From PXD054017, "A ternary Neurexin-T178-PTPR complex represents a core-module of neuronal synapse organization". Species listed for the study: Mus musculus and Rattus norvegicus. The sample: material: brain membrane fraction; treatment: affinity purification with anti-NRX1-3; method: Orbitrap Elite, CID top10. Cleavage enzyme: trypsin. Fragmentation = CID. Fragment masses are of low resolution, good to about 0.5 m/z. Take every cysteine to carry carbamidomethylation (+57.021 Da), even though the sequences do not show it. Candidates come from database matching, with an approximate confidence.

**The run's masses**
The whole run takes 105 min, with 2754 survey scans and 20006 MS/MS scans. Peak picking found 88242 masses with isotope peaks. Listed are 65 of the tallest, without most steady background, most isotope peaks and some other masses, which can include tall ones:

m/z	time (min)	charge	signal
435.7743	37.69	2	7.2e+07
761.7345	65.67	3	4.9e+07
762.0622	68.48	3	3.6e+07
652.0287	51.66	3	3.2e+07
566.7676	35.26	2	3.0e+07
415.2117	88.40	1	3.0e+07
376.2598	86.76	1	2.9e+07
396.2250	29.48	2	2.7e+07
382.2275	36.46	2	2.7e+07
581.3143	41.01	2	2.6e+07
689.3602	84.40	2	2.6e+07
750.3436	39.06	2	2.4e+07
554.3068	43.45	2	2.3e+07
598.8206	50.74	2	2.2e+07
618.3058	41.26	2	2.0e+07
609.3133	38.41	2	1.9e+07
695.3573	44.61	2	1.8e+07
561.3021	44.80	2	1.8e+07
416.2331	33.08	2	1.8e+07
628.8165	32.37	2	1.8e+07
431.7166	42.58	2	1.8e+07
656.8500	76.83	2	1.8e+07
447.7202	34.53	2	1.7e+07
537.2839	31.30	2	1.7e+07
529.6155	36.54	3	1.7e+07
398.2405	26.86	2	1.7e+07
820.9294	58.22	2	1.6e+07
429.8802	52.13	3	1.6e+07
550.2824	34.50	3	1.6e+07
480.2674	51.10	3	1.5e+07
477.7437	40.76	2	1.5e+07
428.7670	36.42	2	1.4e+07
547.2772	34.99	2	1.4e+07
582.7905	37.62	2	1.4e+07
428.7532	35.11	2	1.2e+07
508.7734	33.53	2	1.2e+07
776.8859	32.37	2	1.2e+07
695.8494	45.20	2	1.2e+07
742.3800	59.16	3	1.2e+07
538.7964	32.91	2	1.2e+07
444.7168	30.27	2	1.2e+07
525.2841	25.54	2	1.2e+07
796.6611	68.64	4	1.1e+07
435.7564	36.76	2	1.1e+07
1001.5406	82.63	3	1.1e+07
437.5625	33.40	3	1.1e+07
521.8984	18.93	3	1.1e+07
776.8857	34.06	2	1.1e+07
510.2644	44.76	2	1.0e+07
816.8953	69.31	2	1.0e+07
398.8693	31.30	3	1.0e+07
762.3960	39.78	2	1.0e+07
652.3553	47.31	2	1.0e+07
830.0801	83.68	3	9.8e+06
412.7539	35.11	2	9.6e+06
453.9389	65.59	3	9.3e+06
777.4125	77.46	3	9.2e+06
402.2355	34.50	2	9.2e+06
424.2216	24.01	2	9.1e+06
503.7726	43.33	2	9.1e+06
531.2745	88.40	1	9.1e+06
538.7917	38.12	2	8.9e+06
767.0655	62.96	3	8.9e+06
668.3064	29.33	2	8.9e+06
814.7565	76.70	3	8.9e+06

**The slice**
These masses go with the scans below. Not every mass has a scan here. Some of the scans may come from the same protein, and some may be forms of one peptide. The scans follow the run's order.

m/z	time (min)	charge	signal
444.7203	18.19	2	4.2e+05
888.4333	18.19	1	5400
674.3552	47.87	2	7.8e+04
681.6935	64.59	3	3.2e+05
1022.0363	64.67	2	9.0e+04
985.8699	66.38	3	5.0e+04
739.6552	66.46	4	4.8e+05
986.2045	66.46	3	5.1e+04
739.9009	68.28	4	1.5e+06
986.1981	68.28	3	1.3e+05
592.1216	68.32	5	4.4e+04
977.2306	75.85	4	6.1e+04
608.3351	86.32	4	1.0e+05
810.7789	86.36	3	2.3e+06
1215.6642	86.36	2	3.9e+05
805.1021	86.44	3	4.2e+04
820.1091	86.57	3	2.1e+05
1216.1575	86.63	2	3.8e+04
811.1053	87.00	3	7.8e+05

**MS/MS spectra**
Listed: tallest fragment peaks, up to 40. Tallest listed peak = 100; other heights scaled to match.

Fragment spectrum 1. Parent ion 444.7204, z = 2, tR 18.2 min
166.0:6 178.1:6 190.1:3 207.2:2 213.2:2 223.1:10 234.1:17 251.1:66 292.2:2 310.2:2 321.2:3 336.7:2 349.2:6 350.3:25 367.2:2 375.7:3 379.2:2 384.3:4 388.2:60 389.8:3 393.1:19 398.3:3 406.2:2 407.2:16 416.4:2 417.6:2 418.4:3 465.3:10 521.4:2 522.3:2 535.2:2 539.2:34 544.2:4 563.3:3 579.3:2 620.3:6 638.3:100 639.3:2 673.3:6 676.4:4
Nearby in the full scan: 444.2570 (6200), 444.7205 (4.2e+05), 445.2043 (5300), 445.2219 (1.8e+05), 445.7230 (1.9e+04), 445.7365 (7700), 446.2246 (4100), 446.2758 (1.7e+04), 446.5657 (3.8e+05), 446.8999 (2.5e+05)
Peptide candidates:
1. LHVDGGPHG	0.99
Matched peaks: 213.2 (y2), 223.1 (a2), 251.1 (b2), 292.2 (y3-H2O), 310.2 (y3), 349.2 (y4-H2O), 350.3 (b3), 388.2 (y8 2+), 407.2 (b8 2+), 465.3 (b4), 539.2 (y6), 579.3 (b6), 620.3 (y7-H2O), 638.3 (y7), 639.3 (y7 M+1), 676.4 (b7)

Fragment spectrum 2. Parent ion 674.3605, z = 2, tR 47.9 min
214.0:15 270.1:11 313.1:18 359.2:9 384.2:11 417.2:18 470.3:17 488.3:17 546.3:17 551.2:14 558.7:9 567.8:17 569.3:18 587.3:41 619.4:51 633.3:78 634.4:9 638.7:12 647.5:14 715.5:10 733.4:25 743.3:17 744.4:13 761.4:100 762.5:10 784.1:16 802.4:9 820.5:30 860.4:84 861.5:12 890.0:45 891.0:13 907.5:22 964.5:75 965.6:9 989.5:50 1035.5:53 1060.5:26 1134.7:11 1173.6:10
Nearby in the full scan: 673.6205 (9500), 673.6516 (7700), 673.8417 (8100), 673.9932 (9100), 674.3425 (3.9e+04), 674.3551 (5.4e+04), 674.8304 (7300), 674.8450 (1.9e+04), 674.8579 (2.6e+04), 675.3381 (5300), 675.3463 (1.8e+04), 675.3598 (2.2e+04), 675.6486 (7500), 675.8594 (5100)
Peptide candidates:
1. VNVAGSSNPFLSR	0.90
Matched peaks: 214.0 (b2), 313.1 (b3), 384.2 (b4), 567.8 (y11 2+), 619.4 (y5), 733.4 (y6), 802.4 (y7-H2O), 820.5 (y7), 907.5 (y8), 964.5 (y9), 965.6 (y9 M+1), 1035.5 (y10), 1134.7 (y11), 1173.6 (b12)

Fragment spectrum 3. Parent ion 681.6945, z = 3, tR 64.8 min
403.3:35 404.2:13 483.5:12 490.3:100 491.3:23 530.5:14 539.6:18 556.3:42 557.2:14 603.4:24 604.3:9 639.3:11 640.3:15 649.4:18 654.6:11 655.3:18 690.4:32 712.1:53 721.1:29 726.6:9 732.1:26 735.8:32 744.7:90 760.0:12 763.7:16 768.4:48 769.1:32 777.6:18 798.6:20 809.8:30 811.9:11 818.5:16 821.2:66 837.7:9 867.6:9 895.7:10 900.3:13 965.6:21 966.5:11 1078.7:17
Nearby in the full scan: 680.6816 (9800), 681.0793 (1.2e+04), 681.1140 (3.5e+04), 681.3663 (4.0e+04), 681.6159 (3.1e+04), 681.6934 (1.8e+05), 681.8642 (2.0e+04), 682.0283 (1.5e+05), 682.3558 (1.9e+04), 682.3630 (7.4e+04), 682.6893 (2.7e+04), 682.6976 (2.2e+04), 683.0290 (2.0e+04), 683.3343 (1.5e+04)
Peptide candidates:
1. LLSQNPPSQIFQSLSGNGR	0.99
Matched peaks: 403.3 (y4), 404.2 (y4 M+1), 483.5 (b9 2+ or y9 2+), 490.3 (y5), 491.3 (y5 M+1), 556.3 (b5), 557.2 (b5 M+1), 603.4 (y6), 604.3 (y6 M+1), 690.4 (y7), 712.1 (b13-H2O 2+), 721.1 (b13 2+), 744.7 (y14 2+), 768.4 (b14-H2O 2+), 777.6 (b14 2+), 818.5 (y8), 821.2 (b15 2+), 965.6 (y9 or b9), 1078.7 (y10 or b10)

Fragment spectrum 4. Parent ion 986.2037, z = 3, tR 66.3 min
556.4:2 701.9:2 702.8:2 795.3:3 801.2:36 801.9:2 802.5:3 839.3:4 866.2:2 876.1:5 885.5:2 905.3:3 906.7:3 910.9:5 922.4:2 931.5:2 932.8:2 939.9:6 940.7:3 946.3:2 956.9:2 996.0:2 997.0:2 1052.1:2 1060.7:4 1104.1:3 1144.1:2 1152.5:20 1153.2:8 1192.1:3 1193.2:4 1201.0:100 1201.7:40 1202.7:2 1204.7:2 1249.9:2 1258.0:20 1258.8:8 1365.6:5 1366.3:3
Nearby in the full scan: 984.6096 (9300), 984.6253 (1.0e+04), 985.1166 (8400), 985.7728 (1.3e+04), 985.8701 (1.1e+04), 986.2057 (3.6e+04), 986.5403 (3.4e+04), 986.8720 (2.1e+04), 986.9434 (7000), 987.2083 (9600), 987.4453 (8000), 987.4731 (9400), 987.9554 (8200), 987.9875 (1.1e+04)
Peptide candidates:
1. LLSQNPPSQIFQSLSGN[+0.9840]GRPLQPLAHR	0.45
2. LLSQNPPSQ[+0.9840]IFQSLSGNGRPLQPLAHR	0.20
3. LLSQNPPSQIFQ[+0.9840]SLSGNGRPLQPLAHR	0.10
4. LLSQNPPSQIFQSLSGNGRPLQPLAHR picked at isotope +1	0.10
Matched peaks for the leading candidate: 801.2 (y22 3+), 802.5 (y15 2+), 839.3 (y23 3+), 910.9 (y25 3+), 931.5 (y8), 939.9 (y17 2+), 1104.1 (y20 2+), 1152.5 (y21 2+), 1201.0 (y22 2+), 1258.0 (y23 2+), 1365.6 (y25 2+)

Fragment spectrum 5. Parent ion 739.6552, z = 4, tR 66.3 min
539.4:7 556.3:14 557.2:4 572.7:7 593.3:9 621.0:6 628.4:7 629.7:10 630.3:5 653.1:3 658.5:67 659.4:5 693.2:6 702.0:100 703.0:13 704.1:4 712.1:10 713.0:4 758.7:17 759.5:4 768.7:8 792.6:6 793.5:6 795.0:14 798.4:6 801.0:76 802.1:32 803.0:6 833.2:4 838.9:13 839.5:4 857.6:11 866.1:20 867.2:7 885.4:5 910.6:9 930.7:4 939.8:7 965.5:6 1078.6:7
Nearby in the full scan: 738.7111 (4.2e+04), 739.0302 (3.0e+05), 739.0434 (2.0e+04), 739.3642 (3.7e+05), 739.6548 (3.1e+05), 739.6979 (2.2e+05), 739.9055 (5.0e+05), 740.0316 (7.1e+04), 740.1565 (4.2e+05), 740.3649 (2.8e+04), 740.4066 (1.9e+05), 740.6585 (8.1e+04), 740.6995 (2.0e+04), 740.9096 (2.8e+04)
Peptide candidates:
1. LLSQNPPSQIFQSLSGNGRPLQPLAHR	0.99
Matched peaks: 556.3 (b5), 557.2 (b5 M+1), 593.3 (y5), 629.7 (y11 2+), 658.5 (y12 2+), 702.0 (y13 2+), 712.1 (b13-H2O 2+), 758.7 (y14 2+), 768.7 (y21 3+ or b14-H2O 2+), 801.0 (y22 3+), 838.9 (y23 3+), 866.1 (y16 2+), 910.6 (y25 3+), 965.5 (b9), 1078.6 (b10)

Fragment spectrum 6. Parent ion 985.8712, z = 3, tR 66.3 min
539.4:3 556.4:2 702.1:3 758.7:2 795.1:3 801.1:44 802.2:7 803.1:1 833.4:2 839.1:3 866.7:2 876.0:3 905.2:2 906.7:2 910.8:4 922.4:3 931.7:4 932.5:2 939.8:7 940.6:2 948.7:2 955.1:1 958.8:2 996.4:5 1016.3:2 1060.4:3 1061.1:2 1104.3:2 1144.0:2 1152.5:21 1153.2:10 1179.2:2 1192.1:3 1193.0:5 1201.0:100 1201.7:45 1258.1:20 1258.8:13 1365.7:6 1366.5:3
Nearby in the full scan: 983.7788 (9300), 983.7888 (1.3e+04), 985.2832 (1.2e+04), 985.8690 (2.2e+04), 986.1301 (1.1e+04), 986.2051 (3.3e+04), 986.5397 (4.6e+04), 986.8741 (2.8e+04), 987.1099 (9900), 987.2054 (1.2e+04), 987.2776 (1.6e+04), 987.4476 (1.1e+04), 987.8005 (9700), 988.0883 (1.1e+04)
The same neutral mass as scan 5, at another charge and at about the same time. Recurring here: scan 5's b5, y13 2+ and y22 3+.
Peptide candidates:
1. LLSQNPPSQIFQSLSGNGRPLQPLAHR	0.99
Matched peaks: 539.4 (b5-NH3), 556.4 (b5), 702.1 (y13 2+), 801.1 (y22 3+), 906.7 (b17 2+), 931.7 (y8), 932.5 (y8 M+1), 939.8 (y17 2+), 996.4 (y18 2+), 1152.5 (y21 2+), 1201.0 (y22 2+), 1258.1 (y23 2+), 1258.8 (y11)

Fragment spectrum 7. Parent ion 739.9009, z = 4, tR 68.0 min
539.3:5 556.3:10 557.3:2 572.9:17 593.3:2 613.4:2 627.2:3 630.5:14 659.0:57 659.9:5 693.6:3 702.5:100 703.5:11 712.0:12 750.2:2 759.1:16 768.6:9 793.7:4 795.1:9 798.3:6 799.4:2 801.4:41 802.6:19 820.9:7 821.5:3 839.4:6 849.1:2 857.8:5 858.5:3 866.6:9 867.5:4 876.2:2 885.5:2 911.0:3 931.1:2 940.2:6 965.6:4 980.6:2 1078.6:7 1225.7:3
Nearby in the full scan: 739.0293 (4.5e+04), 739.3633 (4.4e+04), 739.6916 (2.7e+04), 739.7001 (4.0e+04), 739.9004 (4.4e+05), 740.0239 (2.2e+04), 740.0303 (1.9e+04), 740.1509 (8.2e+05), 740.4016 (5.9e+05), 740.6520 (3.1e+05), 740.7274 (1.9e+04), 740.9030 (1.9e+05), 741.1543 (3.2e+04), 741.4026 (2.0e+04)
Against scan 6, the neutral mass is about 0.98 Da heavier. Shared peaks include that scan's b5, y13 2+, y17 2+ and y22 3+.
Peptide candidates:
1. LLSQNPPSQIFQSLSGN[+0.9840]GRPLQPLAHR	0.95
Matched peaks: 539.3 (b5-NH3), 556.3 (b5), 557.3 (b5 M+1), 572.9 (y10 2+), 593.3 (y5), 630.5 (y11 2+), 659.0 (y12 2+ or y18-H2O 3+), 702.5 (y13 2+), 712.0 (b13-H2O 2+), 759.1 (y14 2+), 768.6 (b14-H2O 2+), 801.4 (y22 3+), 866.6 (y16 2+), 940.2 (y17 2+), 965.6 (b9), 1078.6 (b10), 1225.7 (b11)

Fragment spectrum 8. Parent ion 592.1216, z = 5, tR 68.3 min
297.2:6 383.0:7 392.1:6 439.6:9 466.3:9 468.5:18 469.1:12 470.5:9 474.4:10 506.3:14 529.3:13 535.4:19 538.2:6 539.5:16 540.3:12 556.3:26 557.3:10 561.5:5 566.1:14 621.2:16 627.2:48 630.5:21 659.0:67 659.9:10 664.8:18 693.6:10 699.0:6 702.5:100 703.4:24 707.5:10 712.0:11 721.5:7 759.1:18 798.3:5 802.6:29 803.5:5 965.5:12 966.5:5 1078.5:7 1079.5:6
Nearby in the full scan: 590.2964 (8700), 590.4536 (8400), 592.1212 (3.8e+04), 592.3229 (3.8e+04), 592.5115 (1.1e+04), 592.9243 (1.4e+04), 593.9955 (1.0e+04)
The same neutral mass as scan 7, at another charge and at about the same time. Shared peaks include that scan's b5, b9, b10, y11 2+, y13 2+ and y14 2+.
Peptide candidates:
1. LLSQNPPSQIFQSLSGN[+0.9840]GRPLQPLAHR	0.90
Matched peaks: 466.3 (y8 2+), 506.3 (y14 3+), 538.2 (b5-H2O), 556.3 (b5), 557.3 (b5 M+1), 627.2 (y17 3+), 630.5 (y11 2+), 659.0 (y12 2+), 664.8 (y18 3+), 693.6 (y13-H2O 2+), 702.5 (y13 2+), 707.5 (y19 3+), 712.0 (b13-H2O 2+), 721.5 (y6), 759.1 (y14 2+), 802.6 (y15 2+), 965.5 (b9), 966.5 (b9 M+1), 1078.5 (b10)

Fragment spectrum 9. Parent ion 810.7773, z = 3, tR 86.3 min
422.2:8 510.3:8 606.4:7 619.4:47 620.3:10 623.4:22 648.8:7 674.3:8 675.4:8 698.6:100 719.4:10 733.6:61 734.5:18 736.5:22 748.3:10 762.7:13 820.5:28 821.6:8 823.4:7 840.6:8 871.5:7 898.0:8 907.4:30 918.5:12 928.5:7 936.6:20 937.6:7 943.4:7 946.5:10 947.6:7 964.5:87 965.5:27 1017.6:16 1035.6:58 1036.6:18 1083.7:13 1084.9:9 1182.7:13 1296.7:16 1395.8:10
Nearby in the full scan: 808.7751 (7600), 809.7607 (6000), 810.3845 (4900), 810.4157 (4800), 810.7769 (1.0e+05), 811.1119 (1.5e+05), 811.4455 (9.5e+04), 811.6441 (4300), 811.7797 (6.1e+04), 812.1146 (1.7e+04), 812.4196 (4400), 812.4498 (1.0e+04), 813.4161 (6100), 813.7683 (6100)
Compared with scan 2, this peptide measures about 1082.60 Da heavier. Recurring here: that scan's y5, y6, y7, y8, y9 and y10. Shifted by that mass: that scan's b2 to 1296.7 (b13 here), b3 to 1395.8 (b14 here).
Peptide candidates:
1. GPNGLAILSLFVNVAGSSNPFLSR	0.99
Matched peaks: 422.2 (b5-NH3), 510.3 (b6), 606.4 (b7-NH3), 619.4 (y5), 620.3 (y5 M+1), 623.4 (b7), 648.8 (b13 2+), 674.3 (y13 2+), 698.6 (b14 2+), 719.4 (b8-NH3), 733.6 (y6), 734.5 (y6 M+1), 736.5 (b8), 748.3 (y14 2+), 762.7 (b16 2+), 820.5 (y7), 821.6 (y7 M+1), 823.4 (b9), 840.6 (b18-H2O 2+), 907.4 (y8), 918.5 (b10-H2O), 936.6 (b10), 937.6 (b10 M+1), 946.5 (y9-H2O or b20-H2O 2+), 964.5 (y9), 965.5 (y9 M+1), 1017.6 (y10-H2O), 1035.6 (y10), 1036.6 (y10 M+1), 1083.7 (b11), 1084.9 (b11 M+1), 1182.7 (b12), 1296.7 (b13), 1395.8 (b14)

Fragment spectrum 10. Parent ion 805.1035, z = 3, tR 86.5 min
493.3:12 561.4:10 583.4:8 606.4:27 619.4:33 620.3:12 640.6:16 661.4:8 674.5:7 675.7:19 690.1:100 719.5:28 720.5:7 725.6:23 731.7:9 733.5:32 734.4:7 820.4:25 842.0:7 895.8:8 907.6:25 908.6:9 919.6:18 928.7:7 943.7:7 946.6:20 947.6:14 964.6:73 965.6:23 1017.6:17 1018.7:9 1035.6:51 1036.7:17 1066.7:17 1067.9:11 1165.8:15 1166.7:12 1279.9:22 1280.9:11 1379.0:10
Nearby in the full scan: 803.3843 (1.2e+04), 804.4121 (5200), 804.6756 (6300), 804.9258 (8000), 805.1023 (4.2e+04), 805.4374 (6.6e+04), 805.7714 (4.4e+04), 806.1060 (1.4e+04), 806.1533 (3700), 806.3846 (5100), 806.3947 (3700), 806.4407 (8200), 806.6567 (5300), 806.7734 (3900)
Compared with scan 9, this peptide measures about 17.02 Da lighter. The peaks in common include that scan's y5, y6, y7, y8, y9, y10 and y13 2+. Moved by the same mass: that scan's b6 to 493.3, b7 to 606.4, b8 to 719.5, b10 to 919.6, b11 to 1066.7.
Peptide candidates:
1. GPN[-17.0265]GLAILSLFVNVAGSSNPFLSR	0.65
2. another sequence or form	0.35
Matched peaks: 493.3 (b6), 583.4 (b12 2+), 606.4 (b7), 619.4 (y5), 620.3 (y5 M+1), 640.6 (b13 2+), 674.5 (y13 2+), 690.1 (b14 2+), 719.5 (b8), 720.5 (b8 M+1), 725.6 (b15 2+), 733.5 (y6), 734.4 (y6 M+1), 820.4 (y7), 907.6 (y8), 908.6 (y8 M+1), 919.6 (b10), 946.6 (b20 2+ or y9-H2O), 964.6 (y9), 965.6 (y9 M+1), 1017.6 (y10-H2O), 1018.7 (y10-H2O M+1), 1035.6 (y10), 1036.7 (y10 M+1), 1066.7 (b11), 1165.8 (b12), 1166.7 (b12 M+1), 1279.9 (b13), 1280.9 (b13 M+1), 1379.0 (b14)

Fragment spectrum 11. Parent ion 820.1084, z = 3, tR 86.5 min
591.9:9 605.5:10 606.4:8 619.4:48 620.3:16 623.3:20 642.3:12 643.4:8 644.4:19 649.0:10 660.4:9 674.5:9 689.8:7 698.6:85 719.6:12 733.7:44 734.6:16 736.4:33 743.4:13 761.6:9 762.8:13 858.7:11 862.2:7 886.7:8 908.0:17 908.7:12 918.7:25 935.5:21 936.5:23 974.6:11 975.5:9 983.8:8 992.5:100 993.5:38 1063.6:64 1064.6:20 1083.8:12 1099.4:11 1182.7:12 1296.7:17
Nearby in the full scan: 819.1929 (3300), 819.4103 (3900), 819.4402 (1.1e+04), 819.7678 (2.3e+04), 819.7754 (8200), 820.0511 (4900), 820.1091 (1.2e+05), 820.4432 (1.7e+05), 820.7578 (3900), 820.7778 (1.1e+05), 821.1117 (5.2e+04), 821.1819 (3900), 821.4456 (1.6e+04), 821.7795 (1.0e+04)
Peptide candidates:
1. GPNGLAILSLFVNVAGSS[+27.9949]NPFLSR	0.40
2. GPNGLAILSLFVNVAGS[+27.9949]SNPFLSR	0.40
3. another sequence or form	0.20
Matched peaks for the leading candidate: 591.9 (b12 2+), 619.4 (y5), 620.3 (y5 M+1), 623.3 (b7), 649.0 (b13 2+), 698.6 (b14 2+), 733.7 (b15 2+), 736.4 (b8), 762.8 (b16 2+), 862.2 (y16 2+), 918.7 (y17 2+), 935.5 (y8), 936.5 (b10), 992.5 (y9), 993.5 (y9 M+1), 1063.6 (y10), 1064.6 (y10 M+1), 1099.4 (b22 2+), 1182.7 (b12), 1296.7 (b13)

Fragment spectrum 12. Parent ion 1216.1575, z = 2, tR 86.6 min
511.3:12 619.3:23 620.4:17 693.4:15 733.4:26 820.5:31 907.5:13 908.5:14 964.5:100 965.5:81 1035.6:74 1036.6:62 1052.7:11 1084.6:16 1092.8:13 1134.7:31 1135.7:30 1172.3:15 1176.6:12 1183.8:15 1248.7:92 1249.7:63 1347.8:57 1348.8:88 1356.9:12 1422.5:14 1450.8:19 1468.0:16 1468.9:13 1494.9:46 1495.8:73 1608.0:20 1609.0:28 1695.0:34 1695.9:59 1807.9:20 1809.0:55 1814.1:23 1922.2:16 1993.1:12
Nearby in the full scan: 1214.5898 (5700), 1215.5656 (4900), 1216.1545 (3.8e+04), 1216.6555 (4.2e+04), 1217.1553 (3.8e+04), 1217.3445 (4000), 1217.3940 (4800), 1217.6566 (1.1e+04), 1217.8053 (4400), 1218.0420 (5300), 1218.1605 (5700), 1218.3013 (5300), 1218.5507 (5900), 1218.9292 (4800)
Peptide candidates:
1. GPN[+0.9840]GLAILSLFVNVAGSSNPFLSR	0.45
2. another sequence or form	0.55
Matched peaks: 511.3 (b6), 619.3 (y5), 733.4 (y6), 820.5 (y7), 907.5 (y8), 964.5 (y9), 1035.6 (y10), 1036.6 (y10 M+1), 1084.6 (b11), 1134.7 (y11), 1183.8 (b12), 1248.7 (y12), 1249.7 (y12 M+1), 1347.8 (y13), 1450.8 (b15-NH3), 1468.0 (b15), 1468.9 (b15 M+1), 1494.9 (y14), 1608.0 (y15), 1695.0 (y16), 1807.9 (y17)

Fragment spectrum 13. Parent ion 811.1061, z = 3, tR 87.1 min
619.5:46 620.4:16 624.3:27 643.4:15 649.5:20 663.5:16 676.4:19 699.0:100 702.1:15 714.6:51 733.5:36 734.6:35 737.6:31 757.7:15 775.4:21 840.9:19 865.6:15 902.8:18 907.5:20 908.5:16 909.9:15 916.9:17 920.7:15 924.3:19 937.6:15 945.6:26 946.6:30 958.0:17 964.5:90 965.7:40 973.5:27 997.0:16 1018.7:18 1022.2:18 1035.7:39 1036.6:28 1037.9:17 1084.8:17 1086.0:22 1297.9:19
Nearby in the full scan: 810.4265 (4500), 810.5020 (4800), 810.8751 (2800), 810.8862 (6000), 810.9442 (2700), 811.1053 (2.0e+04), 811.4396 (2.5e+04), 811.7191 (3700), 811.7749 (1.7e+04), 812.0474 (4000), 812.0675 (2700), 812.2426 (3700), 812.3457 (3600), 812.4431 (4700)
Against scan 9, this peptide measures about 0.99 Da heavier. Shared peaks include scan 9's b14 2+, y5, y6, y8, y9 and y10.
Peptide candidates:
1. GPN[+0.9840]GLAILSLFVNVAGSSNPFLSR	0.75
2. another sequence or form	0.25
Matched peaks: 619.5 (y5), 620.4 (y5 M+1), 624.3 (b7), 649.5 (b13 2+), 699.0 (b14 2+), 733.5 (y6), 737.6 (b8), 907.5 (y8), 920.7 (b10-NH3), 937.6 (b10), 946.6 (b20-H2O 2+ or y9-H2O), 964.5 (y9), 997.0 (y19 2+), 1035.7 (y10), 1036.6 (y10 M+1), 1084.8 (b11), 1086.0 (b22 2+), 1297.9 (b13)

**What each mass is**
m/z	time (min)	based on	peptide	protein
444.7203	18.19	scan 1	LHVDGGPHG	Ca11
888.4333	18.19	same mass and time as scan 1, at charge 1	LHVDGGPHG	Ca11
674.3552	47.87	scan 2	VNVAGSSNPFLSR	Ca11
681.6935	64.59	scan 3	LLSQNPPSQIFQSLSGNGR	Ca11
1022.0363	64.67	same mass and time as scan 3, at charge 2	LLSQNPPSQIFQSLSGNGR	Ca11
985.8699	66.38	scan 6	LLSQNPPSQIFQSLSGNGRPLQPLAHR	Ca11
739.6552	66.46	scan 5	LLSQNPPSQIFQSLSGNGRPLQPLAHR	Ca11
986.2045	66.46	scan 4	LLSQNPPSQIFQSLSGN[+0.9840]GRPLQPLAHR (uncertain)	Ca11
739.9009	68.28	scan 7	LLSQNPPSQIFQSLSGN[+0.9840]GRPLQPLAHR	Ca11
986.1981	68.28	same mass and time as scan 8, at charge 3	LLSQNPPSQIFQSLSGN[+0.9840]GRPLQPLAHR	Ca11
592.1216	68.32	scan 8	LLSQNPPSQIFQSLSGN[+0.9840]GRPLQPLAHR	Ca11
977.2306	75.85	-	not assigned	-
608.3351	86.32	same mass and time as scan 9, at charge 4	GPNGLAILSLFVNVAGSSNPFLSR	Ca11
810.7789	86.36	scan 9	GPNGLAILSLFVNVAGSSNPFLSR	Ca11
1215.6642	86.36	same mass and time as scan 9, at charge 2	GPNGLAILSLFVNVAGSSNPFLSR	Ca11
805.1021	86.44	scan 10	GPN[-17.0265]GLAILSLFVNVAGSSNPFLSR (uncertain)	Ca11, if the peptide is right
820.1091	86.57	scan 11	GPNGLAILSLFVNVAGSS[+27.9949]NPFLSR (only a guess)	Ca11, if the peptide is right
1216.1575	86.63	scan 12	GPN[+0.9840]GLAILSLFVNVAGSSNPFLSR (only a guess)	Ca11, if the peptide is right
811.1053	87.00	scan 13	GPN[+0.9840]GLAILSLFVNVAGSSNPFLSR (uncertain)	Ca11, if the peptide is right

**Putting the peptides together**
- Scans 1, 2, 3, 4, 5, 6, 7, 8 and 9: 5 peptides of Carbonic anhydrase-related protein 11 (Ca11, O70354). These scans cover residues 177-200, 271-297 and 319-327 of its 328 residues. Scans 10, 11, 12 and 13 may belong here too.